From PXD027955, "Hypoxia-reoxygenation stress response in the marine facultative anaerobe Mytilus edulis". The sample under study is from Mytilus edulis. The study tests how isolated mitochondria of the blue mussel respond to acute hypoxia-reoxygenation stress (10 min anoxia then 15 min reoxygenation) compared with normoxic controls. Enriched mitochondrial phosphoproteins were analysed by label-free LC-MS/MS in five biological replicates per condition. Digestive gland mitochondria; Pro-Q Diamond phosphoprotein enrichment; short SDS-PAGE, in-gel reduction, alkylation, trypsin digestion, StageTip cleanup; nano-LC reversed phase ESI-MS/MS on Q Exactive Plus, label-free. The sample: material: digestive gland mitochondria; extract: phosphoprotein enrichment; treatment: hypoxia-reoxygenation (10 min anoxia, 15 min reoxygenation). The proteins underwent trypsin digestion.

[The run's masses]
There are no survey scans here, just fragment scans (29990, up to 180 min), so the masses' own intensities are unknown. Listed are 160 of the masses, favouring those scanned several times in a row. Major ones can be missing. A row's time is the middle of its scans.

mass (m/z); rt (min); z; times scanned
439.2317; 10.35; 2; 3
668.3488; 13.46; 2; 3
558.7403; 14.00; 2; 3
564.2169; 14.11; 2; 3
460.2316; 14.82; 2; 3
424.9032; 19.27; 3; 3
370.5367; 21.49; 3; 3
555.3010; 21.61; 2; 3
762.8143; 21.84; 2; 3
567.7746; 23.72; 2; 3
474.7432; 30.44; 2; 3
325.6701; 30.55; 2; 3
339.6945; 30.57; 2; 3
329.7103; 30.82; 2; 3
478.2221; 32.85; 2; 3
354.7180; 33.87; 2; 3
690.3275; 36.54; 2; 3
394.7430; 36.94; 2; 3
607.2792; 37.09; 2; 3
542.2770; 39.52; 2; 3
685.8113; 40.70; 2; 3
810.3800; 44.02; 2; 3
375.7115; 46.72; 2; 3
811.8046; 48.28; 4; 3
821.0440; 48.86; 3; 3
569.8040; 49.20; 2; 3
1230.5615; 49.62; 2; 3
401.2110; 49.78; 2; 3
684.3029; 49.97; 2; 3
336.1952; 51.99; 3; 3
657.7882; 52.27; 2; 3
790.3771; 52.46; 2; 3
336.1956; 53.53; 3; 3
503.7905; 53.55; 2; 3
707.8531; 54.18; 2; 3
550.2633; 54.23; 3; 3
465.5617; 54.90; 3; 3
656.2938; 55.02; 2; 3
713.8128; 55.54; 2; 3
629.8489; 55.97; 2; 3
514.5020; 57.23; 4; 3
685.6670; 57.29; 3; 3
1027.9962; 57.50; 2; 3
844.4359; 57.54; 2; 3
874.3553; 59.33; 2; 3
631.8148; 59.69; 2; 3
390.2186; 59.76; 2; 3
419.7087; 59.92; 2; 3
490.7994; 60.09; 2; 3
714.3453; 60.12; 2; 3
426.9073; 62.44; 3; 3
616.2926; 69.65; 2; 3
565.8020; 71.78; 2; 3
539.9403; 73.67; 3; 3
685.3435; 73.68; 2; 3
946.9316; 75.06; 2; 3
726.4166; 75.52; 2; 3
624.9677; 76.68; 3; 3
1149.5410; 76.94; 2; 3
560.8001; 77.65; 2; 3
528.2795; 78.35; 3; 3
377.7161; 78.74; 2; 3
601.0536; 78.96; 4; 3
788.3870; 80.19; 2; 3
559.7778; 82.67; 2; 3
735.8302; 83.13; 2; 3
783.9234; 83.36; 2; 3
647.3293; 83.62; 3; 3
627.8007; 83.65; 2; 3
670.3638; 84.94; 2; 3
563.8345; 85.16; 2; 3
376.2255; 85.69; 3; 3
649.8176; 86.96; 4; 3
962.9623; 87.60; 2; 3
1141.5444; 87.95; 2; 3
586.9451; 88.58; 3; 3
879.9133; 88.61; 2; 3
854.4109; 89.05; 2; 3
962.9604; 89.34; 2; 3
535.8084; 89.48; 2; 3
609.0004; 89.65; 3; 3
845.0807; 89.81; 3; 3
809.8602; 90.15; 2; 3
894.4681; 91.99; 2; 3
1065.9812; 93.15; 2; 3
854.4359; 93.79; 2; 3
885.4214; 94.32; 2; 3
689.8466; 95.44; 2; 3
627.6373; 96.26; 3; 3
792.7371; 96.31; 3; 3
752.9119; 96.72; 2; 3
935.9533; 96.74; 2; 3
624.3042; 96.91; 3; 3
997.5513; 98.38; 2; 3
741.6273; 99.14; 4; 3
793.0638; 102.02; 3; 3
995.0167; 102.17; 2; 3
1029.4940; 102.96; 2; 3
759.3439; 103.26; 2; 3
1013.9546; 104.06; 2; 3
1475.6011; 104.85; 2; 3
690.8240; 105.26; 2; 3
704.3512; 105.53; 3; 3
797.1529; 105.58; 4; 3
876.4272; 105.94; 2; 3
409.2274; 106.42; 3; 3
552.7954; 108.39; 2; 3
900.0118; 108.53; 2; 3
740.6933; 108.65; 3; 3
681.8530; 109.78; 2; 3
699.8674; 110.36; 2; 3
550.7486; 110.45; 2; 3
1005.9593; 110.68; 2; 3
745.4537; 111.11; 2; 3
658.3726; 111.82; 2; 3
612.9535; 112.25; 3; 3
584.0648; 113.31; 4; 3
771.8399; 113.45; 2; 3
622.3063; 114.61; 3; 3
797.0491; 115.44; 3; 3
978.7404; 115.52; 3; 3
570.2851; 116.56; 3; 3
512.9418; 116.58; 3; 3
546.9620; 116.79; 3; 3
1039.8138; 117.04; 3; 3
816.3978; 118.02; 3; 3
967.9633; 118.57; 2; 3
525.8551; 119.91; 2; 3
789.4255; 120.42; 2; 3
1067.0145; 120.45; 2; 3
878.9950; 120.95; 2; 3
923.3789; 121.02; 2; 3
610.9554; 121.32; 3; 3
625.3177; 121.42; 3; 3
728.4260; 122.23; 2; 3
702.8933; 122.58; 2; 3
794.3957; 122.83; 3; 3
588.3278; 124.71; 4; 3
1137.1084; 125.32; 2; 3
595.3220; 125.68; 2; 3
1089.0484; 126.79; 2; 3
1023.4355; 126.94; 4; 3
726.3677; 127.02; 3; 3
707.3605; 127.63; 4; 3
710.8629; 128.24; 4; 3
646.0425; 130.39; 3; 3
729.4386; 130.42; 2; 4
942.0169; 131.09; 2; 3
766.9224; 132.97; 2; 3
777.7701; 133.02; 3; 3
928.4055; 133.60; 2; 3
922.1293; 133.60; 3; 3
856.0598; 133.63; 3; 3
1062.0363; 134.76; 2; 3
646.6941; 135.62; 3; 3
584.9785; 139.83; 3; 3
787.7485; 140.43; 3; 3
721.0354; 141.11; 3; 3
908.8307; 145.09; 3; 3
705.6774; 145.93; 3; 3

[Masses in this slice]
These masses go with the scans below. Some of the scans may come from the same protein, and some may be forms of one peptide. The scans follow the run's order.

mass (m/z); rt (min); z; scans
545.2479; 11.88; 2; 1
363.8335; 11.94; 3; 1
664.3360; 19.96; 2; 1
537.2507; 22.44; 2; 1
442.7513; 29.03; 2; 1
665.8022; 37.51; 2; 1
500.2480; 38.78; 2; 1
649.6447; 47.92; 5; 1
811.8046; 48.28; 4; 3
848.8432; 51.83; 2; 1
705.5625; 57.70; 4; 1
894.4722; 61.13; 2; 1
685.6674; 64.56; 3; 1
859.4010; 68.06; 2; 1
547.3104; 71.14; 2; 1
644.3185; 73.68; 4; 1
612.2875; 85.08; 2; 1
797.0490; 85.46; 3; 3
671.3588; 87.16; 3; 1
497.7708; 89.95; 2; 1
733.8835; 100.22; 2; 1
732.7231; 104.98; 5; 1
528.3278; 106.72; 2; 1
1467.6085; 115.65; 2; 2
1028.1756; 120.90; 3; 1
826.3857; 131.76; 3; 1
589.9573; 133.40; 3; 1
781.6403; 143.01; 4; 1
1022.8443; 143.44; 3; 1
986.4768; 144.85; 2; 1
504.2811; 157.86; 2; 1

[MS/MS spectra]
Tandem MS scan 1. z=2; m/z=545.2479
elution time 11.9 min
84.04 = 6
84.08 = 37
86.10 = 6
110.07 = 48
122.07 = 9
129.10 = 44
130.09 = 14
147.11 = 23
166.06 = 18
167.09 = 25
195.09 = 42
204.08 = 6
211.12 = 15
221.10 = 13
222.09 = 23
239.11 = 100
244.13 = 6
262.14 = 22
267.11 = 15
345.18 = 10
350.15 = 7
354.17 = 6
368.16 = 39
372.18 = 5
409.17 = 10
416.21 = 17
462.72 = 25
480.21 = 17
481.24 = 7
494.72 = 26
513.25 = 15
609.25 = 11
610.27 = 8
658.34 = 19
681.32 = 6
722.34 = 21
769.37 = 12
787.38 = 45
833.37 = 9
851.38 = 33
Fragment annotation:
ion	m/z
y1 +K	147.11
y2 +D	262.14
y3 +M[+15.9949]	409.17
y4 +A	480.21
y5 +E	609.25
y6 +I	722.34
y7 +E	851.38
y8^2 +H	494.72
b2 +TH	239.11
b3 +E	368.16
b4 +I	481.24
b5 +E	610.27
b6 +A	681.32
y1-H2O	129.10
y1-NH3	130.09
y2-H2O	244.13
y3-CH4SO	345.18
y4-CH4SO	416.21
y6-CH4SO	658.34
y7-CH4SO	787.38
y7-H2O	833.37
y8-CH4SO^2	462.72
b2-H2O	221.10
b3-H2O	350.15
a2	211.12
precursor-CH4SO^2	513.25
HE internal	267.11
EIE-H2O internal	354.17
EIE internal	372.18
immonium E-H2O	84.04
immonium K-NH3	84.08
immonium L/I	86.10
immonium H	110.07
Candidate: THEIEAM[+15.9949]DK (high)
From: ACAD10 (MEDL_20494, A0A8S3RDD0)

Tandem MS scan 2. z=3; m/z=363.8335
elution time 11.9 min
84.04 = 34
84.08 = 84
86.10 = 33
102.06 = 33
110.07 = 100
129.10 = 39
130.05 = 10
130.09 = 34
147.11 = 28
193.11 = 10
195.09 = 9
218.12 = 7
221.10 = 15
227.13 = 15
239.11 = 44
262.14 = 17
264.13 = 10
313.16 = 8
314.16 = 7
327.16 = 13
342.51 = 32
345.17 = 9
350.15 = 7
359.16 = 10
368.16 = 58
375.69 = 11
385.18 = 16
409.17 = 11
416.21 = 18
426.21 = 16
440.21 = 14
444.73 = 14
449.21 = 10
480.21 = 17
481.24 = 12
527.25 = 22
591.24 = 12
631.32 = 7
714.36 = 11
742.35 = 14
Same neutral mass as scan 1, at another charge and at about the same time. Recurring here: that scan's b2, b3, b4, y1, y2, y3 and y4.
Fragment annotation:
ion	m/z
y1 +K	147.11
y2 +D	262.14
y3 +M[+15.9949]	409.17
y4 +A	480.21
b2 +TH	239.11
b3 +E	368.16
b4 +I	481.24
y1-H2O	129.10
y1-NH3	130.09
y4-CH4SO	416.21
y5-H2O	591.24
b2-H2O	221.10
b3-H2O	350.15
immonium E-H2O	84.04
immonium K-NH3	84.08
immonium L/I	86.10
immonium E	102.06
immonium H	110.07
Candidate: THEIEAM[+15.9949]DK (high)
From: ACAD10 (MEDL_20494, A0A8S3RDD0)

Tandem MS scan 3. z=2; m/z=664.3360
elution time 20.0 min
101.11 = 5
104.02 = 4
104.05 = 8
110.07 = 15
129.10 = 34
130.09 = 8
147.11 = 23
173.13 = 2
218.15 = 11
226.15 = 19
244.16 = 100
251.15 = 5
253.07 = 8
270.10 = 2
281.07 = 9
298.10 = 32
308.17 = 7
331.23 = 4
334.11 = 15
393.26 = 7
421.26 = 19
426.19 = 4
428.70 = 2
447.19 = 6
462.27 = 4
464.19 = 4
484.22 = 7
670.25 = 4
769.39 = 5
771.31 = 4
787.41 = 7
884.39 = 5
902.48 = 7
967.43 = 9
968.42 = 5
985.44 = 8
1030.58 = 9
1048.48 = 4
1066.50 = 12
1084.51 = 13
Fragment annotation:
ion	m/z
y1 +K	147.11
y2 +P	244.16
y8	902.48
y9 +K	1030.58
b2 +C[+57.0215]H	298.10
b3 +K	426.19
b5 +ED	670.25
b6 +T	771.31
b7 +I	884.39
b8 +T	985.44
b9 +V	1084.51
y1-H2O	129.10
y1-NH3	130.09
y2-H2O	226.15
b8-H2O	967.43
b8-NH3	968.42
b8-H2O^2	484.22
b9-H2O	1066.50
a2	270.10
immonium K	101.11
immonium H	110.07
Candidate: C[+57.0215]HKEDTITVPK (high)
From: ACAD10 (MEDL_20494, A0A8S3RDD0)

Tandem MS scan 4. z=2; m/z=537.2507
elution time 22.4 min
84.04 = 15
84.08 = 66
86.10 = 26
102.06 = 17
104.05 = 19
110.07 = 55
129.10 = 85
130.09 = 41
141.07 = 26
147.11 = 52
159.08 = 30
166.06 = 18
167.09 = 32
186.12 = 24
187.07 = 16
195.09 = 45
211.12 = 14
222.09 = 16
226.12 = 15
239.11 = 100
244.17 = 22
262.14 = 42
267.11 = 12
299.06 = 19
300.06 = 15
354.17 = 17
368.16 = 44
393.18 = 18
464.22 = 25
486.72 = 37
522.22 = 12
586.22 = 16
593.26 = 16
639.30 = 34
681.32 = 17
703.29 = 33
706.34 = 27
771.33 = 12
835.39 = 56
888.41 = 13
Compared with scan 2, the neutral mass is about 15.99 Da lighter. Recurring here: scan 2's b2, b3, y1 and y2. Shifted by that mass: that scan's y3 to 393.18, y4 to 464.22.
Fragment annotation:
ion	m/z
y1 +K	147.11
y2 +D	262.14
y3 +M	393.18
y4 +A	464.22
y5 +E	593.26
y6 +I	706.34
y7 +E	835.39
y8^2 +H	486.72
b2 +TH	239.11
b3 +E	368.16
b6 +IEA	681.32
y1-H2O	129.10
y1-NH3	130.09
a2	211.12
HE internal	267.11
immonium E-H2O	84.04
immonium K-NH3	84.08
immonium L/I	86.10
immonium E	102.06
immonium M	104.05
immonium H	110.07
Candidate: THEIEAMDK (high)
From: ACAD10 (MEDL_20494, A0A8S3RDD0)

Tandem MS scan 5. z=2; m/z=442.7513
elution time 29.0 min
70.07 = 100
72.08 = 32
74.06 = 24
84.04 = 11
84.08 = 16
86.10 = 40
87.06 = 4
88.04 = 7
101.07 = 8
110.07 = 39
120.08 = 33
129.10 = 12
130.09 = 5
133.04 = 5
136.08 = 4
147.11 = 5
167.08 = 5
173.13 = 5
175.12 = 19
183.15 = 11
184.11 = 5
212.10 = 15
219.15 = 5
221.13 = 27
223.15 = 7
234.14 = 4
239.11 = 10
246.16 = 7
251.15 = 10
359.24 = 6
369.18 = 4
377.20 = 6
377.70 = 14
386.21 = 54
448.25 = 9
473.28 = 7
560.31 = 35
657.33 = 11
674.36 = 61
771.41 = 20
Fragment annotation:
ion	m/z
y1 +R	175.12
y2 +A	246.16
y3 +L	359.24
y4 +N	473.28
y5 +S	560.31
y6 +N	674.36
y7 +P	771.41
y7^2	386.21
y6-NH3	657.33
y7-H2O^2	377.20
y7-NH3^2	377.70
a2	183.15
PN-CO internal	184.11
PN internal	212.10
immonium P	70.07
immonium L/I	86.10
immonium N	87.06
Candidate: LPNSNLAR (high)
From: OCIA domain-containing protein (MEDL_19225, A0A8S3R6L1)

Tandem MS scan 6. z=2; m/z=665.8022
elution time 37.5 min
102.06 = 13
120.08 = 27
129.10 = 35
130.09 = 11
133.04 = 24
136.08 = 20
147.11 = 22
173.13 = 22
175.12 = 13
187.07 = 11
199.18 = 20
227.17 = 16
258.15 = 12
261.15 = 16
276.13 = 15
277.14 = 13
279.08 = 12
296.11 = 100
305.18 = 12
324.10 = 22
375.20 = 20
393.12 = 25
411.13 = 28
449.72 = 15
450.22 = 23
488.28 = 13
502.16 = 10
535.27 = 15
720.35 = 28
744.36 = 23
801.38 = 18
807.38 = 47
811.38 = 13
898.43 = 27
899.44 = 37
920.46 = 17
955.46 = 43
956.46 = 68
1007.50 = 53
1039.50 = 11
Fragment annotation:
ion	m/z
y1 +K	147.11
y3 +SA	305.18
y5 +TE	535.27
y7 +GQ	720.35
y8 +S	807.38
y9 +L	920.46
y10 +S	1007.50
b2 +C[+57.0215]Y	324.10
b3 +S	411.13
y1-H2O	129.10
y1-NH3	130.09
b3-H2O	393.12
a1	133.04
a2	296.11
LSG internal	258.15
immonium E	102.06
immonium Y	136.08
Candidate: C[+57.0215]YSLSGQTESAK (high)
From: DED domain-containing protein (MEDL_44662, A0A8S3TK12)
Apparently also in the isolation window: LLM[+15.9949]GPGPSNSSPR, 2+, precursor 664.84. Ions: y1 175.12, b2 227.17, y7 744.36, y8 801.38, y9 898.43, y10 955.46

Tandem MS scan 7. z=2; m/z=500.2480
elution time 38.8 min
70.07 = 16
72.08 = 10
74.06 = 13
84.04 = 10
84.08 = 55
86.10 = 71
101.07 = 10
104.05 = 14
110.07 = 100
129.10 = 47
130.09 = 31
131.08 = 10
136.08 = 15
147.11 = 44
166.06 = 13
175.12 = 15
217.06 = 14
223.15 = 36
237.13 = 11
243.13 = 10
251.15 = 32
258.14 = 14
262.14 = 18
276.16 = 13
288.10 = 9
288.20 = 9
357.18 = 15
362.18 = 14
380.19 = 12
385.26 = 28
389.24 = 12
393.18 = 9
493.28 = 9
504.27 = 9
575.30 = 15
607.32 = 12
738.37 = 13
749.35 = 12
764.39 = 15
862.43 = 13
Fragment annotation:
ion	m/z
y1 +K	147.11
y2 +D	262.14
y3 +M	393.18
y6 +EIN	749.35
y7 +L	862.43
b2 +HL	251.15
b3 +E	380.19
b4 +I	493.28
b5 +N	607.32
b6 +M	738.37
y1-H2O	129.10
y1-NH3	130.09
b3-H2O	362.18
a2	223.15
LE internal	243.13
EIN internal	357.18
immonium E-H2O	84.04
immonium K-NH3	84.08
immonium L/I	86.10
immonium M	104.05
immonium H	110.07
Candidate: HLEINMDK (high)
From: ACAD10 (MEDL_20494, A0A8S3RDD0)

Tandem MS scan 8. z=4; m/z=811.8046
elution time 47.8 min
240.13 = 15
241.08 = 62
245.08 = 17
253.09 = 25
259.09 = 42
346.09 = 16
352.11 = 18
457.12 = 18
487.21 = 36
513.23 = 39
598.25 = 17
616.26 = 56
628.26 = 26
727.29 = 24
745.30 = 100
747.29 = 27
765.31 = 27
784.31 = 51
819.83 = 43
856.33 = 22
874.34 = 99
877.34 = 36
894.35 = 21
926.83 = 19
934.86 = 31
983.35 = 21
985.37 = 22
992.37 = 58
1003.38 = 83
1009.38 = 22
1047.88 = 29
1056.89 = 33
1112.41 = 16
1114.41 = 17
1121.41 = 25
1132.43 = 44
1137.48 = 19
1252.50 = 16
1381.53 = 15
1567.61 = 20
Fragment annotation:
ion	m/z
y4	513.23
y5 +D	628.26
y6 +H	765.31
y7 +E	894.35
y8 +D	1009.38
y9 +K	1137.48
y10 +D	1252.50
y13 +GEE	1567.61
y13^2	784.31
y14^2 +A	819.83
y15^2 +D	877.34
y16^2 +D	934.86
y17^2 +D	992.37
y18^2 +E	1056.89
y19^2 +E	1121.41
b5	487.21
b6 +E	616.26
b7 +E	745.30
b8 +E	874.34
b9 +E	1003.38
b10 +E	1132.43
y12-NH3^2	747.29
y18-H2O^2	1047.88
y19-H2O^2	1112.41
b2-H2O	240.13
b6-H2O	598.25
b7-H2O	727.29
b8-H2O	856.33
b9-H2O	985.37
b10-H2O	1114.41
EE-H2O internal	241.08
DE internal	245.08
HD internal	253.09
EE internal	259.09
DDD internal	346.09
Candidate: KEGGDEEEEEEDDDAGEEDKDEHDHDEL (high)
From: Calreticulin (MEDL_18512, A0A8S3R7D4)

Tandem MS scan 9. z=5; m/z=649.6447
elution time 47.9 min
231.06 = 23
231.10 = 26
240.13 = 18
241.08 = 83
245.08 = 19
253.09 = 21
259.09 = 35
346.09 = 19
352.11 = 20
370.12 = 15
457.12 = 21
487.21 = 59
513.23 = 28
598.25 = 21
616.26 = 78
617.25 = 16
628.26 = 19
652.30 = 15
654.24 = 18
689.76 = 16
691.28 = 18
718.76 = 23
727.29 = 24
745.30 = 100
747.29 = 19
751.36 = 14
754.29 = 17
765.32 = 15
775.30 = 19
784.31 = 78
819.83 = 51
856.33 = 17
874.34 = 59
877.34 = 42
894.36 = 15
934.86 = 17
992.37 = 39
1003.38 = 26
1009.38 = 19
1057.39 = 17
Same neutral mass as scan 8, in a different charge state and at about the same time. The peaks in common include scan 8's y6, y7, y8, y13^2, y14^2, y15^2, y16^2 and y17^2.
Fragment annotation:
ion	m/z
y4	513.23
y5 +D	628.26
y6 +H	765.32
y7 +E	894.36
y8 +D	1009.38
y11^2 +EDK	691.28
y13^2 +GE	784.31
y14^2 +A	819.83
y15^2 +D	877.34
y16^2 +D	934.86
y17^2 +D	992.37
b5	487.21
b6 +E	616.26
b7 +E	745.30
b8 +E	874.34
b9 +E	1003.38
y12-NH3^2	747.29
y13-H2O^2	775.30
b2-H2O	240.13
b6-H2O	598.25
b7-H2O	727.29
b8-H2O	856.33
DD internal	231.06
EE-CO internal	231.10
EE-H2O internal	241.08
DE internal	245.08
HD internal	253.09
EE internal	259.09
DDD internal	346.09
Candidate: KEGGDEEEEEEDDDAGEEDKDEHDHDEL (high)
From: Calreticulin (MEDL_18512, A0A8S3R7D4)

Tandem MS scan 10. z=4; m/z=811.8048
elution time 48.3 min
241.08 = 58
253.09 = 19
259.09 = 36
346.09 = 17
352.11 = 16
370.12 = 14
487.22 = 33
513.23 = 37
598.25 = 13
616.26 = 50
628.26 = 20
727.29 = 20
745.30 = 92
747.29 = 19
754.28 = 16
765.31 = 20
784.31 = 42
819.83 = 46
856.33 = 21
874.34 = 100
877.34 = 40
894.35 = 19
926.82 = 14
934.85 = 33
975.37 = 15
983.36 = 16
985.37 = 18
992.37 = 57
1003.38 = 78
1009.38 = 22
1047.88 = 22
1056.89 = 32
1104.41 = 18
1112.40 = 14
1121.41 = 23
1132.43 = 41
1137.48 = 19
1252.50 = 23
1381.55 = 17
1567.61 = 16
Same precursor as scan 8. Shared peaks include scan 8's y13, y13^2, y14^2, y15^2, y16^2, y17^2, y18^2 and y19^2.
Fragment annotation:
ion	m/z
y4	513.23
y5 +D	628.26
y6 +H	765.31
y7 +E	894.35
y8 +D	1009.38
y9 +K	1137.48
y10 +D	1252.50
y11 +E	1381.55
y13 +GE	1567.61
y13^2	784.31
y14^2 +A	819.83
y15^2 +D	877.34
y16^2 +D	934.85
y17^2 +D	992.37
y18^2 +E	1056.89
y19^2 +E	1121.41
b5	487.22
b6 +E	616.26
b7 +E	745.30
b8 +E	874.34
b9 +E	1003.38
b10 +E	1132.43
y12-NH3^2	747.29
y17-H2O^2	983.36
y18-H2O^2	1047.88
y19-H2O^2	1112.40
b6-H2O	598.25
b7-H2O	727.29
b8-H2O	856.33
b9-H2O	985.37
EE-H2O internal	241.08
HD internal	253.09
EE internal	259.09
DDD internal	346.09
Candidate: KEGGDEEEEEEDDDAGEEDKDEHDHDEL (high)
From: Calreticulin (MEDL_18512, A0A8S3R7D4)

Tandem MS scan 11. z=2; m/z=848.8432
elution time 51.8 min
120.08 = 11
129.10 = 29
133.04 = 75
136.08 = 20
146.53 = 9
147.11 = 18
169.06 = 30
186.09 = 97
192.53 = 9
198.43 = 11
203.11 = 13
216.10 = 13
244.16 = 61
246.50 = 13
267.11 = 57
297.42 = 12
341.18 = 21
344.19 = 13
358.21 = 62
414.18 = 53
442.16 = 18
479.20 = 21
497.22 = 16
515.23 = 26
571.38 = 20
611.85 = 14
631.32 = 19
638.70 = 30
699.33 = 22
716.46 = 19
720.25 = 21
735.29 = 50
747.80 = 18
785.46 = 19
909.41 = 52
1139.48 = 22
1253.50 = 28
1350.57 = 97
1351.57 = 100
Fragment annotation:
ion	m/z
y1 +K	147.11
y2 +P	244.16
y3 +N	358.21
y5 +C[+57.0215]I	631.32
y7 +YD	909.41
y10 +DND	1253.50
y11 +P	1350.57
b2 +GQ	186.09
y1-H2O	129.10
y3-NH3	341.18
b2-NH3	169.06
PDND internal	442.16
immonium C(cam)	133.04
immonium Y	136.08
y11 13C	1351.57
Candidate: GQC[+57.0215]PDNDYDC[+57.0215]INPK isolated at M+1 (high)
From: Nicotinic receptor-associated protein 1,Protein BONZAI 1,Copine-E,Copine-5,Protein BONZAI 2,Copine-8,Copine-1,Copine-2,Copine-A,Copine-4,Copine-B,Cop ine-9,Copine-7,Copine-6,Copine-3 (MEDL_12388, A0A8S3QL98)

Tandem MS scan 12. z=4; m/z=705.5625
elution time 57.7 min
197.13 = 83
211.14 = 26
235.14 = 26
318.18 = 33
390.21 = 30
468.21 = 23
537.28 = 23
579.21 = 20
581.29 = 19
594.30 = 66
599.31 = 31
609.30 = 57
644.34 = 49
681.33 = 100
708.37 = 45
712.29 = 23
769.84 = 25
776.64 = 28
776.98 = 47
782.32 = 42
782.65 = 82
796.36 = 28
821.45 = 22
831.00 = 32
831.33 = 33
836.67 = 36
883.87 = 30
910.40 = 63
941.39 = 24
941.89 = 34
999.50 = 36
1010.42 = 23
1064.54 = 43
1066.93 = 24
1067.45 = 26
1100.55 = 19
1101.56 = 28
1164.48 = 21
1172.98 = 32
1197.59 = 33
Fragment annotation:
ion	m/z
y3 +SQR	390.21
y4 +F	537.28
y5 +G	594.30
y6 +S	681.33
y7 +D	796.36
y8 +N	910.40
y15^2	883.87
y16^2 +D	941.39
y18^2 +NH	1066.93
y20^2 +PD	1172.98
y20^3	782.32
y21^3 +Y	836.67
b2 +LP	211.14
y20-NH3^2	1164.48
PDNHD internal	579.21
y20^3 13C	782.65
y16^2 13C	941.89
Candidate: LPVYPDNHDNDRQNNDNDSGFSQR isolated at M+2 (high)
From: OCIA domain-containing protein (MEDL_19225, A0A8S3R6L1)

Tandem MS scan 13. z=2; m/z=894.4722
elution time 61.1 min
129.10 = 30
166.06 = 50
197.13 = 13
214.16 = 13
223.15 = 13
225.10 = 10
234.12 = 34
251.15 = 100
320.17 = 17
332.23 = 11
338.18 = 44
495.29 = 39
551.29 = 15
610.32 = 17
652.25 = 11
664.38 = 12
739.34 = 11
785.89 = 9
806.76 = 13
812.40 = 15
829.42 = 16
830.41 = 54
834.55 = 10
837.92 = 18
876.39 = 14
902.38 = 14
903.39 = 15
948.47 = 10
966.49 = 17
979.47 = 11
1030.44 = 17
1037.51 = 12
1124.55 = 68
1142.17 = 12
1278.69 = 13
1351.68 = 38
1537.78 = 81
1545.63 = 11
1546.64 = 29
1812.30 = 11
Fragment annotation:
ion	m/z
y3 +GKK	332.23
y4 +Y	495.29
y5 +D	610.32
y9	966.49
y10 +A	1037.51
y11 +S	1124.55
y13 +NI	1351.68
y15 +SV	1537.78
y16^2 +H	837.92
b2 +IH	251.15
b3 +S	338.18
b5 +VN	551.29
b6 +I	664.38
y1-H2O	129.10
y9-H2O	948.47
y16-NH3^2	829.42
b3-H2O	320.17
b16-H2O^2	812.40
a2	223.15
HS internal	225.10
Candidate: IHSVNISAAGLDDYGKK (high)
From: ACAD10 (MEDL_20494, A0A8S3RDD0)

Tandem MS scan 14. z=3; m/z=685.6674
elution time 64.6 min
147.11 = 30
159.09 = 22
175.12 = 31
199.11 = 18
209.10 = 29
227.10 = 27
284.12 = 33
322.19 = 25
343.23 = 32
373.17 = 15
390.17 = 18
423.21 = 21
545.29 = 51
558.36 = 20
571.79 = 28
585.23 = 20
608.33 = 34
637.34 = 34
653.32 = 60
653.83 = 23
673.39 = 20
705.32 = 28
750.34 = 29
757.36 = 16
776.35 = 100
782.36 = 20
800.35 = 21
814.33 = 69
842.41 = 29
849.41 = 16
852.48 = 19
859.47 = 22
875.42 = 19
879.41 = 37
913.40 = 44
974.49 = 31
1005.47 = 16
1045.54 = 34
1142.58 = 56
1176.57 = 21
Fragment annotation:
ion	m/z
y1 +K	147.11
y3 +PV	343.23
y5 +SK	558.36
y6 +D	673.39
y7 +W	859.47
y8 +D	974.49
y9 +A	1045.54
y10 +P	1142.58
y10^2	571.79
b2 +AH	209.10
b3 +L	322.19
b7	814.33
b8 +V	913.40
b7-CH4SO	750.34
b8-CH4SO	849.41
PAD internal	284.12
PADWD internal	585.23
immonium W	159.09
Candidate: AHLM[+15.9949]SEEVPADWDSKPVK (fairly high)
From: Protein disulfide-isomerase (MEDL_49254, A0A8S3TYR7)

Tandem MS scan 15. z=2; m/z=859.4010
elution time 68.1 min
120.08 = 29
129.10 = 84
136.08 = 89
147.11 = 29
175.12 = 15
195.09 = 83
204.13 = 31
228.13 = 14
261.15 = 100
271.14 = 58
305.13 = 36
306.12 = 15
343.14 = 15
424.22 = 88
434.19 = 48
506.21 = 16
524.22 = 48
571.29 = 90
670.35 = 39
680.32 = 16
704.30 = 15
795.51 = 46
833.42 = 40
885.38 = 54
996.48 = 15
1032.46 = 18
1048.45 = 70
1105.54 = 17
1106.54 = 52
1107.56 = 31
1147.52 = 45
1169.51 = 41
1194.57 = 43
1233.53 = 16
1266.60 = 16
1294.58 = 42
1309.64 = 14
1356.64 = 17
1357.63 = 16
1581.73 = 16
Fragment annotation:
ion	m/z
y1 +K	147.11
y2 +G	204.13
y3 +G	261.15
y4 +Y	424.22
y5 +F	571.29
y6 +V	670.35
y7 +Y	833.42
y8 +Y	996.48
y10 +PT	1194.57
b2 +HG	195.09
b5 +QSN	524.22
b8 +PTY	885.38
b9 +Y	1048.45
b10 +V	1147.52
b11 +F	1294.58
y1-H2O	129.10
b3-H2O	305.13
b3-NH3	306.12
b5-H2O	506.21
b7-H2O	704.30
b8-H2O^2	434.19
immonium F	120.08
immonium Y	136.08
Candidate: HGQSNPTYYVFYGGK (high)
From: ACAD10 (MEDL_20494, A0A8S3RDD0)

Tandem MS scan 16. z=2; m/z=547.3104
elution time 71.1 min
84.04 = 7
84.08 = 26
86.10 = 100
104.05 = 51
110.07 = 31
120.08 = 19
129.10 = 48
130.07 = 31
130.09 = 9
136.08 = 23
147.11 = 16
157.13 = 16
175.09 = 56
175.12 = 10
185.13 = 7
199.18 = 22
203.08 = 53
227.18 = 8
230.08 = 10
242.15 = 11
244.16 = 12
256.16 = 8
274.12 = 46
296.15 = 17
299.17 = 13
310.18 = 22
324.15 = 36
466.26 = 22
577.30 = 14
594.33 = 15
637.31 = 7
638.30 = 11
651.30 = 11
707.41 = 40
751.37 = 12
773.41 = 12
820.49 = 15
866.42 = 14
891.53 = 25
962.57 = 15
Fragment annotation:
ion	m/z
y1 +K	147.11
y2 +Y	310.18
y4 +GV	466.26
y5 +Q	594.33
y6 +I	707.41
y7 +I	820.49
y8 +A	891.53
y9 +A	962.57
b2 +MA	203.08
b3 +A	274.12
y1-H2O	129.10
y1-NH3	130.09
y5-NH3	577.30
a2	175.09
AI-CO internal	157.13
AI internal	185.13
II-CO internal	199.18
II internal	227.18
IQ internal	242.15
AAI internal	256.16
IQG internal	299.17
immonium Q-NH3	84.04
immonium K-NH3	84.08
immonium L/I	86.10
immonium M	104.05
immonium Y	136.08
Candidate: MAAIIQGVYK (fairly high)
From: ACAD10 (MEDL_20494, A0A8S3RDD0)

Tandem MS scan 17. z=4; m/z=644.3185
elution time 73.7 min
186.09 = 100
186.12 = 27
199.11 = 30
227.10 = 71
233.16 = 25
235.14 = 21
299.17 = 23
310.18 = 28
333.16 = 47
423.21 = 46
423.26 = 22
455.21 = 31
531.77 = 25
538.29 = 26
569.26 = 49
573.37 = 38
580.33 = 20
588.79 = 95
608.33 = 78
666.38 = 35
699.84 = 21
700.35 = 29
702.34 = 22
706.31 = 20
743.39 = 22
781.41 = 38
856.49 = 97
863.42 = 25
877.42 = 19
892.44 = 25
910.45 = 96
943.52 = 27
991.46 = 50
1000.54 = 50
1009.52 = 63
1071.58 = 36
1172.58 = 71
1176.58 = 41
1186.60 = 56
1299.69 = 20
Fragment annotation:
ion	m/z
y2 +YK	310.18
y3 +L	423.26
y4 +D	538.29
y5 +K	666.38
y6 +D	781.41
y7 +E	910.45
y8 +V	1009.52
y9 +Y	1172.58
y11^2 +PE	699.84
b2 +GK	186.12
b5 +WVH	608.33
b9^2	531.77
b10 +N	1176.58
b10^2	588.79
y7-H2O	892.44
a5	580.33
PE-CO internal	199.11
PE internal	227.10
WVH internal	423.21
PEID internal	455.21
PEIDN internal	569.26
y11^2 13C	700.35
Candidate: GKWVHPEIDNPEYVEDKDLYK (high)
From: Calreticulin (MEDL_18512, A0A8S3R7D4)

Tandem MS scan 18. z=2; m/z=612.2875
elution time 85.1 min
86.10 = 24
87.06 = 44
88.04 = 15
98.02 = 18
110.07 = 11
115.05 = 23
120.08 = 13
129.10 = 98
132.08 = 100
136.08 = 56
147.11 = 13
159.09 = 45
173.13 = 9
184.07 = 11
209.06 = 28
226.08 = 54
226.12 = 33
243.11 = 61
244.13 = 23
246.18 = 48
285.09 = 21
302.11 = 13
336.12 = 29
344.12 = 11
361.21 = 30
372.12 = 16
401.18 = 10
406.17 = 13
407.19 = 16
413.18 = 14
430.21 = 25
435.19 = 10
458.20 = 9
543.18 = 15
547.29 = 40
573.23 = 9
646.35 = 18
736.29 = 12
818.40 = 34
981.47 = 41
Fragment annotation:
ion	m/z
y2 +KV	246.18
y3 +D	361.21
y4 +W	547.29
y5 +V	646.35
y7 +GD	818.40
y8 +Y	981.47
b2 +NQ	243.11
b3 +Y	406.17
b2-NH3	226.08
a1	87.06
DK internal	244.13
WD internal	302.11
YGD internal	336.12
DVW internal	401.18
WDK internal	430.21
YGDV internal	435.19
GDVW internal	458.20
immonium D	88.04
immonium Y	136.08
immonium W	159.09
Candidate: NQYGDVWDKV (high)
From: OCIA domain-containing protein (MEDL_19225, A0A8S3R6L1)

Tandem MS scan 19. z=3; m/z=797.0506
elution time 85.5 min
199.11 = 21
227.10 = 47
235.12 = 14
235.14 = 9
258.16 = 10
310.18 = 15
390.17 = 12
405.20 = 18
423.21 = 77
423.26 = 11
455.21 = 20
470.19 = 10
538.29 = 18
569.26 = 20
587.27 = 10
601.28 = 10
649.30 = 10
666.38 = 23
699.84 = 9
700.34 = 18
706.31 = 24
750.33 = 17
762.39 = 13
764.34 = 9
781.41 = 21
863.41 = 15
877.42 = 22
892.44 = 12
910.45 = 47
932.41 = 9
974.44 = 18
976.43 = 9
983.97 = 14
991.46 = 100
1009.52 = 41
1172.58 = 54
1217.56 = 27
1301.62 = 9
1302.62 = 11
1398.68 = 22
Against scan 17, this peptide measures about 185.11 Da lighter. Shared peaks include that scan's y3, y4, y5, y6, y7, y8, y9 and y11^2. Shifted by that mass: that scan's b5 to 423.21 (b3 here), b10 to 991.46 (b8 here).
Fragment annotation:
ion	m/z
y2 +YK	310.18
y3 +L	423.26
y4 +D	538.29
y5 +K	666.38
y6 +D	781.41
y7 +E	910.45
y8 +V	1009.52
y9 +Y	1172.58
y10 +E	1301.62
y11 +P	1398.68
y11^2	699.84
y16^2	983.97
b3 +WVH	423.21
b5 +PE	649.30
b6 +I	762.39
b7 +D	877.42
b8 +N	991.46
b10 +PE	1217.56
y7-H2O	892.44
b3-H2O	405.20
b8-NH3	974.44
a2	258.16
PE-CO internal	199.11
PE internal	227.10
HP internal	235.12
PEY internal	390.17
PEID internal	455.21
PEIDN internal	569.26
y10 13C	1302.62
Candidate: WVHPEIDNPEYVEDKDLYK (high)
From: Calreticulin (MEDL_18512, A0A8S3R7D4)

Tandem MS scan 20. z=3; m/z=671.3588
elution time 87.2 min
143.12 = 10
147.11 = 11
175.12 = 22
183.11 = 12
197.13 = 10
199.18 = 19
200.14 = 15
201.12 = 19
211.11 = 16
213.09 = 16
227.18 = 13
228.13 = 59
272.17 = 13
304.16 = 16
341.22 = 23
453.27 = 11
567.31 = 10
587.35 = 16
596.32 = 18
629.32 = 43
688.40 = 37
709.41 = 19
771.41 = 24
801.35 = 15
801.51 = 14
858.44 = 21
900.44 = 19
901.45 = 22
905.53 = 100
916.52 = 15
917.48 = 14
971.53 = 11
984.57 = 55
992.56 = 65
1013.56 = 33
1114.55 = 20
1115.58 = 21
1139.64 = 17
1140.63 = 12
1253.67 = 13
Fragment annotation:
ion	m/z
y1 +R	175.12
y5	596.32
y6 +I	709.41
y8 +PV	905.53
y8^2	453.27
y9 +S	992.56
y11 +NF	1253.67
b2 +VQ	228.13
b3 +L	341.22
b2-NH3	211.11
a2	200.14
PV internal	197.13
Candidate: VQLYGPTNFSPVINHVAR (fairly high)
From: Nicotinic receptor-associated protein 1,Protein BONZAI 1,Copine-E,Copine-5,Protein BONZAI 2,Copine-8,Copine-1,Copine-2,Copine-A,Copine-4,Copine-B,Cop ine-9,Copine-7,Copine-6,Copine-3 (MEDL_12388, A0A8S3QL98)

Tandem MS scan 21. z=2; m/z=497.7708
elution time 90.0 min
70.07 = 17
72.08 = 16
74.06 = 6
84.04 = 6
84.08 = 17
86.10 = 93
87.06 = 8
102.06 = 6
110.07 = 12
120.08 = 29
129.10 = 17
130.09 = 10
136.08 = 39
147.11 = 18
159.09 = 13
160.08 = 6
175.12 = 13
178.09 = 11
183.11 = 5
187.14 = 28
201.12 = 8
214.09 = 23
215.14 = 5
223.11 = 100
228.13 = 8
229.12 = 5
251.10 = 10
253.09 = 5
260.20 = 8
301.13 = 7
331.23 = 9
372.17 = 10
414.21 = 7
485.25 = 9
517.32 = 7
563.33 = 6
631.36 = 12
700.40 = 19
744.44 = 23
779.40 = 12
Fragment annotation:
ion	m/z
y1 +K	147.11
y2 +L	260.20
y3 +A	331.23
y4 +W	517.32
y5 +N	631.36
y6 +L	744.44
b2 +SY	251.10
y1-H2O	129.10
y1-NH3	130.09
a2	223.11
LN internal	228.13
NW internal	301.13
NWA internal	372.17
LNW internal	414.21
LNWA internal	485.25
immonium K-NH3	84.08
immonium L/I	86.10
immonium N	87.06
immonium Y	136.08
immonium W	159.09
Candidate: SYLNWALK (high)
From: ACAD10 (MEDL_20494, A0A8S3RDD0)

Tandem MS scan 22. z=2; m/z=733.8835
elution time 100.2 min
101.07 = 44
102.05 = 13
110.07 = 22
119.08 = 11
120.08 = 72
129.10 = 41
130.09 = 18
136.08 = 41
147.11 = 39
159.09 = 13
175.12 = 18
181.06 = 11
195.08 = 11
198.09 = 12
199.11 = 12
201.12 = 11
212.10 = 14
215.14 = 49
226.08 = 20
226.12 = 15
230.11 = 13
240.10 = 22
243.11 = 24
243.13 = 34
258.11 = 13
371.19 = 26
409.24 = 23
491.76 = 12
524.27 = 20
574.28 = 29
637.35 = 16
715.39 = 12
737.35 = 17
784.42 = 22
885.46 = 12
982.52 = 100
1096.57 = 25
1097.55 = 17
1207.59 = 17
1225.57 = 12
Fragment annotation:
ion	m/z
y1 +K	147.11
y3 +YV	409.24
y4 +D	524.27
y5 +L	637.35
y6 +F	784.42
y8 +PT	982.52
y8^2	491.76
y9 +N	1096.57
b2 +IE	243.13
b3 +Q	371.19
y1-H2O	129.10
y1-NH3	130.09
y10-NH3	1207.59
a2	215.14
PT internal	199.11
NP internal	212.10
EQ-CO internal	230.11
EQ-H2O internal	240.10
QN internal	243.11
EQ internal	258.11
PTFLD internal	574.28
PTFLDY internal	737.35
immonium Q	101.07
immonium E	102.05
immonium F	120.08
immonium Y	136.08
Candidate: IEQNPTFLDYVK (high)
From: Nicotinic receptor-associated protein 1,Protein BONZAI 1,Copine-E,Copine-5,Protein BONZAI 2,Copine-8,Copine-1,Copine-2,Copine-A,Copine-4,Copine-B,Cop ine-9,Copine-7,Copine-6,Copine-3 (MEDL_12388, A0A8S3QL98)

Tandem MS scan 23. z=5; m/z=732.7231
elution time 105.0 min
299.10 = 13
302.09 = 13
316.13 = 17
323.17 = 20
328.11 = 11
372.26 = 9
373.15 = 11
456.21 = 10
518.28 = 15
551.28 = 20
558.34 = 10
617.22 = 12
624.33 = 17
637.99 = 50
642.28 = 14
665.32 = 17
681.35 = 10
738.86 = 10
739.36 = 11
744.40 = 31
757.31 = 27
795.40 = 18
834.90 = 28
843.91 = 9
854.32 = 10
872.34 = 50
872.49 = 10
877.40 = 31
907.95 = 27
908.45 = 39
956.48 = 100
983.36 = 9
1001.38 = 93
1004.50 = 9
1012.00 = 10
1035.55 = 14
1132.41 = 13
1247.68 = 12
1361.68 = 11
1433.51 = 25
Fragment annotation:
ion	m/z
y3 +KPK	372.26
y4 +W	558.34
y6 +GE	744.40
y7 +K	872.49
y8 +Y	1035.55
y8^2	518.28
y10^2 +PD	624.33
y11 +N	1361.68
y11^2	681.35
y12^2 +D	738.86
y13^2 +I	795.40
y15^2 +PQ	907.95
y16^2 +P	956.48
y16^3	637.99
b4	456.21
b5 +W	642.28
b6 +D	757.31
b7 +D	872.34
b8 +E	1001.38
b12	1433.51
y17-H2O^2	1012.00
b3-H2O	323.17
b7-H2O	854.32
b8-H2O	983.36
DGE internal	302.09
EW internal	316.13
PDD internal	328.11
GEW internal	373.15
PPQID internal	551.28
PPQIDN internal	665.32
y12^2 13C	739.36
y15^2 13C	908.45
Candidate: KPDDWDDEMDGEWEPPQIDNPDYKGEWKPK (high)
From: Calreticulin (MEDL_18512, A0A8S3R7D4)

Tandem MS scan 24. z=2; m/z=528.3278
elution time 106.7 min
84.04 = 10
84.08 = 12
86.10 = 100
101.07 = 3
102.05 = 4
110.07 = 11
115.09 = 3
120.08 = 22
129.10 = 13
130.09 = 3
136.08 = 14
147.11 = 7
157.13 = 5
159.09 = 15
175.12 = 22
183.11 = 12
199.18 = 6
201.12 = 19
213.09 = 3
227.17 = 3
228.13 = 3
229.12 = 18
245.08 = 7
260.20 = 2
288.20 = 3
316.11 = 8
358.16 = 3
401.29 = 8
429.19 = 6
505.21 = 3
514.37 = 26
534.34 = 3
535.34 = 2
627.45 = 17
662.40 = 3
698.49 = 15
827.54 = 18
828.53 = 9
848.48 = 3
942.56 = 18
Fragment annotation:
ion	m/z
y1 +R	175.12
y2 +L	288.20
y3 +L	401.29
y4 +L	514.37
y5 +I	627.45
y6 +A	698.49
y7 +E	827.54
y8 +D	942.56
b2 +LD	229.12
b3 +E	358.16
b4 +A	429.19
a2	201.12
IL-CO internal	199.18
IL internal	227.17
DE internal	245.08
DEA internal	316.11
immonium E-H2O	84.04
immonium L/I	86.10
immonium E	102.05
Candidate: LDEAILLLR (high)
From: Pentatricopeptide repeat-containing protein (MEDL_7014, A0A8S3QDA2)

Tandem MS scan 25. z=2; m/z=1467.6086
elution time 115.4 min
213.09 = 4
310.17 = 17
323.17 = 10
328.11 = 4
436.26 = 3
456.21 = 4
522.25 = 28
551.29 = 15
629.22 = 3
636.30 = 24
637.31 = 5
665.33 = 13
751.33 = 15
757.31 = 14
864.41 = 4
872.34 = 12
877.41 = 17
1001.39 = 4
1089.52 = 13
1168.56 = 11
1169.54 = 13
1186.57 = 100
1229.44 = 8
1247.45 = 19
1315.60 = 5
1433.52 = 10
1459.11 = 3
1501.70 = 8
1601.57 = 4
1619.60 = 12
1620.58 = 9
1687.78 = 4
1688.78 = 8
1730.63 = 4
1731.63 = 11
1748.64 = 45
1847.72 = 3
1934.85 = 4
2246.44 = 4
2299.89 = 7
Relative to scan 23, the neutral mass is about 725.38 Da lighter. Recurring here: scan 23's b4, b6, b7, b8 and b12. Shifted by that mass: that scan's y8 to 310.17 (y2 here), y11 to 636.30 (y5 here).
Fragment annotation:
ion	m/z
y2 +YK	310.17
y4 +PD	522.25
y5 +N	636.30
y6 +D	751.33
y7 +I	864.41
y9 +PQ	1089.52
y10 +P	1186.57
y11 +E	1315.60
y12 +W	1501.70
y14 +GE	1687.78
b4	456.21
b6 +WD	757.31
b7 +D	872.34
b8 +E	1001.39
b10 +MD	1247.45
b12 +GE	1433.52
b13 +W	1619.60
b14 +E	1748.64
y10-H2O	1168.56
y10-NH3	1169.54
b3-H2O	323.17
b10-H2O	1229.44
b13-H2O	1601.57
b14-H2O	1730.63
b14-NH3	1731.63
PD internal	213.09
PDD internal	328.11
PPQI internal	436.26
PPQID internal	551.29
PDDWD internal	629.22
PPQIDN internal	665.33
y14 13C	1688.78
Candidate: KPDDWDDEMDGEWEPPQIDNPDYK (high)
From: Calreticulin (MEDL_18512, A0A8S3R7D4)

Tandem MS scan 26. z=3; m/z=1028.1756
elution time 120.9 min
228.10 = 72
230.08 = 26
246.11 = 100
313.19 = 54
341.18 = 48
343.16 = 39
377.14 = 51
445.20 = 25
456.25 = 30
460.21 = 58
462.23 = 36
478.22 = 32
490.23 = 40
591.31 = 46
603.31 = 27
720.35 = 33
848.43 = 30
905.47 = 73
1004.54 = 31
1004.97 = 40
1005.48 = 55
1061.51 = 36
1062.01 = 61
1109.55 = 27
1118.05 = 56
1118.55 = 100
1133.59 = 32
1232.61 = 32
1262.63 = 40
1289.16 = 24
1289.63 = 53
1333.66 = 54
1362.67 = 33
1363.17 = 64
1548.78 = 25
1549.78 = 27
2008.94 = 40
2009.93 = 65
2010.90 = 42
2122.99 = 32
Fragment annotation:
ion	m/z
y3 +W[+15.9949]EK	478.22
y4 +L	591.31
y5 +E	720.35
y7 +GK	905.47
y8 +V	1004.54
y9 +E	1133.59
y10 +E	1262.63
y11 +A	1333.66
y13 +SK	1548.78
y17	2008.94
y17^2	1004.97
y18^2 +I	1061.51
y23^2	1362.67
b3 +SGT	246.11
b8	848.43
b21^2	1118.05
y3-H2O	460.21
y19-NH3^2	1109.55
b3-H2O	228.10
b4-H2O	341.18
DN internal	230.08
DNI internal	343.16
FDN internal	377.14
ELW[+15.9949] internal	445.20
DNIL internal	456.25
IFDN internal	490.23
y17^2 13C	1005.48
y18^2 13C	1062.01
b21^2 13C	1118.55
y23^2 13C	1363.17
y13 13C	1549.78
y17 13C	2009.93
Candidate: SGTIFDNILITDDESKAEEVGKELW[+15.9949]EK (low)
From: Calreticulin (MEDL_18512, A0A8S3R7D4), if the peptide is right

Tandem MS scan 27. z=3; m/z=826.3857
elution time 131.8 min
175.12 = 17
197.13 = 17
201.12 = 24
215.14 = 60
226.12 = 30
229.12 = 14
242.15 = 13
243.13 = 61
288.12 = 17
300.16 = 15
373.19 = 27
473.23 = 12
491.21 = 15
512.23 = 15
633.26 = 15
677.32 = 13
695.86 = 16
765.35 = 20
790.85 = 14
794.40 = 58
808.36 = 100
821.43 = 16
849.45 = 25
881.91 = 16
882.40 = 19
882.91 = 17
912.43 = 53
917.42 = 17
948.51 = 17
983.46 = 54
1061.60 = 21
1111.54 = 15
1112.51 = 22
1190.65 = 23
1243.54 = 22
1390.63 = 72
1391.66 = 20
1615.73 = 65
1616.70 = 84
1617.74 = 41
Fragment annotation:
ion	m/z
y6	765.35
y7 +F	912.43
y8 +A	983.46
y9 +E	1112.51
y10 +M	1243.54
y11 +F	1390.63
y13 +PQ	1615.73
y13^2	808.36
y14^2 +F	881.91
y15^2 +A	917.42
b2 +LE	243.13
b5-H2O	512.23
a2	215.14
PQ internal	226.12
ETG internal	288.12
GEL internal	300.16
FPQ internal	373.19
Candidate: LETGELAFPQFMEAFNKEC[+57.0215]SK isolated at M+1 (high)
From: ACAD10 (MEDL_20494, A0A8S3RDD0)

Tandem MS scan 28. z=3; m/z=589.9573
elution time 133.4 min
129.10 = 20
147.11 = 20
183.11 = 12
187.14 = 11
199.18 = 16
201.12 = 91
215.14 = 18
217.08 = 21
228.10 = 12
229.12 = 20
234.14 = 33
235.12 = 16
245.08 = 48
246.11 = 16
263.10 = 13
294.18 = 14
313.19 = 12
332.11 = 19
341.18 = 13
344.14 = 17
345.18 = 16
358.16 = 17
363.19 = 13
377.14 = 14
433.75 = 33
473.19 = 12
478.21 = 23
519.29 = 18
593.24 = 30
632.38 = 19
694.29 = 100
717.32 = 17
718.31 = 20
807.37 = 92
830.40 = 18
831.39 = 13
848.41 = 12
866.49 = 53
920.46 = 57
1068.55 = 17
Fragment annotation:
ion	m/z
y1 +K	147.11
y2 +S	234.14
y3 +E	363.19
y4 +D	478.21
y5 +D	593.24
y6 +T	694.29
y7 +I	807.37
y8 +L	920.46
b3 +SGT	246.11
b8	848.41
y1-H2O	129.10
y3-H2O	345.18
b3-H2O	228.10
b4-H2O	341.18
b7-H2O	717.32
b8-H2O	830.40
b8-NH3	831.39
TI-CO internal	187.14
TI internal	215.14
TD internal	217.08
DE internal	245.08
FD internal	263.10
TDD internal	332.11
FDN internal	377.14
Candidate: SGTIFDNILITDDESK (high)
From: Calreticulin (MEDL_18512, A0A8S3R7D4)
Apparently also in the isolation window: DLDEILSDPHIGALMK, 3+, precursor 589.64. Ions: b2 229.12, b3 344.14, b4 473.19, y5 519.29, y6 632.38, y8 866.49, y10 1068.55

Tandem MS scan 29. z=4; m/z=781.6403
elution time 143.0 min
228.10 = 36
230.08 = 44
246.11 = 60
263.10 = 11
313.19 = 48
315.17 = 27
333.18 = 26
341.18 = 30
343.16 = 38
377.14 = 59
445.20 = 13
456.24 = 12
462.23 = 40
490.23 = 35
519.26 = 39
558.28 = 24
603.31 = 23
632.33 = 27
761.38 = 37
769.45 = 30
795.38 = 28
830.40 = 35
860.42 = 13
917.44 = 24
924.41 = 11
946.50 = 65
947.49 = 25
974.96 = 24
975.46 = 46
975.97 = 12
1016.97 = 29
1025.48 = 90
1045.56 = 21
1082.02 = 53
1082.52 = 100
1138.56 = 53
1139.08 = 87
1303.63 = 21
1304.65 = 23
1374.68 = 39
Fragment annotation:
ion	m/z
y2 +EK[+57.0215]	333.18
y3 +W	519.26
y4 +L	632.33
y5 +E	761.38
y7 +GK	946.50
y8 +V	1045.56
y10 +EE	1303.63
y11 +A	1374.68
y15^2	917.44
y16^2 +D	974.96
y17^2 +T	1025.48
y18^2 +I	1082.02
y19^2 +L	1138.56
b3 +SGT	246.11
b18^2	975.46
y2-H2O	315.17
y17-NH3^2	1016.97
b3-H2O	228.10
b4-H2O	341.18
b8-H2O	830.40
DN internal	230.08
FD internal	263.10
DNI internal	343.16
FDN internal	377.14
DNIL internal	456.24
IFDN internal	490.23
y18^2 13C	1082.52
y10 13C	1304.65
Candidate: SGTIFDNILITDDESKAEEVGKELWEK[+57.0215] (low); or SGTIFDNILITDDESKAEEVGKELWE[+57.0215]K (very low)
Localization is not certain.
From: Calreticulin (MEDL_18512, A0A8S3R7D4), if the peptide is right

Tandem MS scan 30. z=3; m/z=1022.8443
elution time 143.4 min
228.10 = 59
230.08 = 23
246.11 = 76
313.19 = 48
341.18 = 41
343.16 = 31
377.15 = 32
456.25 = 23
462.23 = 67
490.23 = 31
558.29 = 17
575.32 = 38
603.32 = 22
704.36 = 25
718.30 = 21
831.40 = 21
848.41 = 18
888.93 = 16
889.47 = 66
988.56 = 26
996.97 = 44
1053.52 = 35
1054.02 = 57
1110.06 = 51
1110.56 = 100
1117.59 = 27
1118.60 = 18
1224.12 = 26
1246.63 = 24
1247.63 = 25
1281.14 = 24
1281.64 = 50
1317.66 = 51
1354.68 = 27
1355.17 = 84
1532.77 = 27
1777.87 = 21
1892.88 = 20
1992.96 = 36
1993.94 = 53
Against scan 28, this peptide measures about 1298.66 Da heavier. The peaks in common include that scan's b3 and b8. Shifted by that mass: that scan's y2 to 1532.77 (y13 here), y6 to 1992.96 (y17 here).
Fragment annotation:
ion	m/z
y3 +WEK	462.23
y4 +L	575.32
y5 +E	704.36
y7 +GK	889.47
y8 +V	988.56
y9 +E	1117.59
y10 +E	1246.63
y11 +A	1317.66
y13 +SK	1532.77
y15^2 +DE	888.93
y17 +TD	1992.96
y17^2	996.97
y18^2 +I	1053.52
y19^2 +L	1110.06
y22^2 +DNI	1281.14
y23^2 +F	1354.68
b3 +SGT	246.11
b8	848.41
y4-NH3	558.29
b3-H2O	228.10
b4-H2O	341.18
b7-NH3	718.30
b8-NH3	831.40
DN internal	230.08
DNI internal	343.16
FDN internal	377.15
DNIL internal	456.25
IFDN internal	490.23
y18^2 13C	1054.02
y19^2 13C	1110.56
y10 13C	1247.63
y22^2 13C	1281.64
y23^2 13C	1355.17
Candidate: SGTIFDNILITDDESKAEEVGKELWEK (high)
From: Calreticulin (MEDL_18512, A0A8S3R7D4)

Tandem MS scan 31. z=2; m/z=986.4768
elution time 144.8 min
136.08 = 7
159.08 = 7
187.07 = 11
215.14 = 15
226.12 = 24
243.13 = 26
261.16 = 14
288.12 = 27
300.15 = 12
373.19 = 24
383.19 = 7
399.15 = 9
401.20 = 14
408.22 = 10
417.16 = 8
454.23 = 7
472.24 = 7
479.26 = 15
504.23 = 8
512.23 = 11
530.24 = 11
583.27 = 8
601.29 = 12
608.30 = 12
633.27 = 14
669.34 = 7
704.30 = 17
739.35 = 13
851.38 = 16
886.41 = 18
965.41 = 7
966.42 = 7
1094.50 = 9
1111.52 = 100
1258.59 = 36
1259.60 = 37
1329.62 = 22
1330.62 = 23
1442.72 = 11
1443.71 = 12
Fragment annotation:
ion	m/z
y2 +NK	261.16
y3 +F	408.22
y4 +A	479.26
y5 +E	608.30
y6 +M	739.35
y7 +F	886.41
y9 +PQ	1111.52
y10 +F	1258.59
y11 +A	1329.62
y12 +L	1442.72
b2 +LE	243.13
b4 +TG	401.20
b5 +E	530.24
y9-NH3	1094.50
b4-H2O	383.19
a2	215.14
TG internal	159.08
GE internal	187.07
PQ internal	226.12
ETG internal	288.12
GEL internal	300.15
FPQ internal	373.19
ETGE internal	417.16
PQFM internal	504.23
PQFME internal	633.27
PQFMEA internal	704.30
y10 13C	1259.60
y11 13C	1330.62
Candidate: LETGELAFPQFMEAFNK (high)
From: ACAD10 (MEDL_20494, A0A8S3RDD0)

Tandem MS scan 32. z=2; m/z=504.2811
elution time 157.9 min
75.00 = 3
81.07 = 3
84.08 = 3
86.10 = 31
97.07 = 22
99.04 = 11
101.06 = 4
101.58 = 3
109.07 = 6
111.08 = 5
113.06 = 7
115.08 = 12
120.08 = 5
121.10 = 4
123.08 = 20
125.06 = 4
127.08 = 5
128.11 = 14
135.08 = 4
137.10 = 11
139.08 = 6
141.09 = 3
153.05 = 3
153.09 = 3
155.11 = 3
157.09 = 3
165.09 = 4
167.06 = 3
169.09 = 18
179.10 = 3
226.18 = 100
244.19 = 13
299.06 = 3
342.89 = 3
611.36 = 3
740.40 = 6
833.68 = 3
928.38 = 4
Fragment annotation:
ion	m/z
y6	740.40
immonium K-NH3	84.08
Candidate: VPASKYQSK (low)
From: Poly [ADP-ribose] polymerase (MEDL_67820, A0A8S3VEW0), if the peptide is right

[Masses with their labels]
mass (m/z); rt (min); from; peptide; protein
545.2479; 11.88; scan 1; THEIEAM[+15.9949]DK; ACAD10 (A0A8S3RDD0)
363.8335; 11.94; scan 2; THEIEAM[+15.9949]DK; ACAD10 (A0A8S3RDD0)
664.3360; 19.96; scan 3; C[+57.0215]HKEDTITVPK; ACAD10 (A0A8S3RDD0)
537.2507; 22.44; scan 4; THEIEAMDK; ACAD10 (A0A8S3RDD0)
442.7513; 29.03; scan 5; LPNSNLAR; OCIA domain-containing protein (A0A8S3R6L1)
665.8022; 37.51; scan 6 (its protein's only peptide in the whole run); C[+57.0215]YSLSGQTESAK; DED domain-containing protein (A0A8S3TK12) (rests on one peptide)
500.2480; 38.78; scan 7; HLEINMDK; ACAD10 (A0A8S3RDD0)
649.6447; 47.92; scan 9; KEGGDEEEEEEDDDAGEEDKDEHDHDEL; Calreticulin (A0A8S3R7D4)
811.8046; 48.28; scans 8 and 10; KEGGDEEEEEEDDDAGEEDKDEHDHDEL; Calreticulin (A0A8S3R7D4)
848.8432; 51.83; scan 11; GQC[+57.0215]PDNDYDC[+57.0215]INPK isolated at M+1; Nicotinic receptor-associated protein 1,Protein BONZAI 1,Copine-E,Copine-5,Protein BONZAI 2,Copine-8,Copine-1,Copine-2,Copine-A,Copine-4,Copine-B,Cop ine-9,Copine-7,Copine-6,Copine-3 (A0A8S3QL98)
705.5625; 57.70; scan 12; LPVYPDNHDNDRQNNDNDSGFSQR isolated at M+2; OCIA domain-containing protein (A0A8S3R6L1)
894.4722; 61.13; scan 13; IHSVNISAAGLDDYGKK; ACAD10 (A0A8S3RDD0)
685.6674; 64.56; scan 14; AHLM[+15.9949]SEEVPADWDSKPVK; Protein disulfide-isomerase (A0A8S3TYR7)
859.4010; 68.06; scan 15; HGQSNPTYYVFYGGK; ACAD10 (A0A8S3RDD0)
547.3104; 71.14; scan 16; MAAIIQGVYK; ACAD10 (A0A8S3RDD0)
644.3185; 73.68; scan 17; GKWVHPEIDNPEYVEDKDLYK; Calreticulin (A0A8S3R7D4)
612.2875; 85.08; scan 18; NQYGDVWDKV; OCIA domain-containing protein (A0A8S3R6L1)
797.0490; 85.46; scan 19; WVHPEIDNPEYVEDKDLYK; Calreticulin (A0A8S3R7D4)
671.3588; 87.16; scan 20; VQLYGPTNFSPVINHVAR; Nicotinic receptor-associated protein 1,Protein BONZAI 1,Copine-E,Copine-5,Protein BONZAI 2,Copine-8,Copine-1,Copine-2,Copine-A,Copine-4,Copine-B,Cop ine-9,Copine-7,Copine-6,Copine-3 (A0A8S3QL98)
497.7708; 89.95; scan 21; SYLNWALK; ACAD10 (A0A8S3RDD0)
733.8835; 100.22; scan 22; IEQNPTFLDYVK; Nicotinic receptor-associated protein 1,Protein BONZAI 1,Copine-E,Copine-5,Protein BONZAI 2,Copine-8,Copine-1,Copine-2,Copine-A,Copine-4,Copine-B,Cop ine-9,Copine-7,Copine-6,Copine-3 (A0A8S3QL98)
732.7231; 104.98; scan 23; KPDDWDDEMDGEWEPPQIDNPDYKGEWKPK; Calreticulin (A0A8S3R7D4)
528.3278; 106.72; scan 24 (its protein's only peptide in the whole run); LDEAILLLR; Pentatricopeptide repeat-containing protein (A0A8S3QDA2) (rests on one peptide)
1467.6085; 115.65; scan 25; KPDDWDDEMDGEWEPPQIDNPDYK; Calreticulin (A0A8S3R7D4)
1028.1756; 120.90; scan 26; SGTIFDNILITDDESKAEEVGKELW[+15.9949]EK (uncertain); Calreticulin (A0A8S3R7D4), if the peptide is right
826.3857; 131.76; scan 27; LETGELAFPQFMEAFNKEC[+57.0215]SK isolated at M+1; ACAD10 (A0A8S3RDD0)
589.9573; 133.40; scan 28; SGTIFDNILITDDESK; Calreticulin (A0A8S3R7D4)
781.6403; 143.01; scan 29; SGTIFDNILITDDESKAEEVGKELWEK[+57.0215] (only a guess); Calreticulin (A0A8S3R7D4), if the peptide is right
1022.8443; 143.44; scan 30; SGTIFDNILITDDESKAEEVGKELWEK; Calreticulin (A0A8S3R7D4)
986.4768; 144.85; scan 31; LETGELAFPQFMEAFNK; ACAD10 (A0A8S3RDD0)
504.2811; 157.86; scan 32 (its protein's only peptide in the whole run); VPASKYQSK (only a guess); Poly [ADP-ribose] polymerase (A0A8S3VEW0), if the peptide is right (rests on one peptide)

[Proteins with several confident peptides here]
- Scans 1, 2, 3, 4, 7, 13, 15, 16, 21, 27 and 31: 9 peptides of ACAD10 (MEDL_20494, A0A8S3RDD0). These scans cover residues 87-107, 183-201, 204-211, 225-239, 330-346, 366-374 and 490-499 of its 555 residues.
- Scans 5, 12 and 18: 3 peptides of OCIA domain-containing protein (MEDL_19225, A0A8S3R6L1). These scans cover residues 125-132, 227-250 and 281-290 of its 290 residues.
- Scans 8, 9, 10, 17, 19, 23, 25, 28 and 30: 7 peptides of Calreticulin (MEDL_18512, A0A8S3R7D4). These scans cover residues 249-278, 287-307, 323-349 and 385-412 of its 412 residues. Scans 26 and 29 may belong here too.
- Scans 11, 20 and 22: 3 peptides of Nicotinic receptor-associated protein 1,Protein BONZAI 1,Copine-E,Copine-5,Protein BONZAI 2,Copine-8,Copine-1,Copine-2,Copine-A,Copine-4,Copine-B,Cop ine-9,Copine-7,Copine-6,Copine-3 (MEDL_12388, A0A8S3QL98). These scans cover residues 388-401, 422-433 and 536-553 of its 832 residues.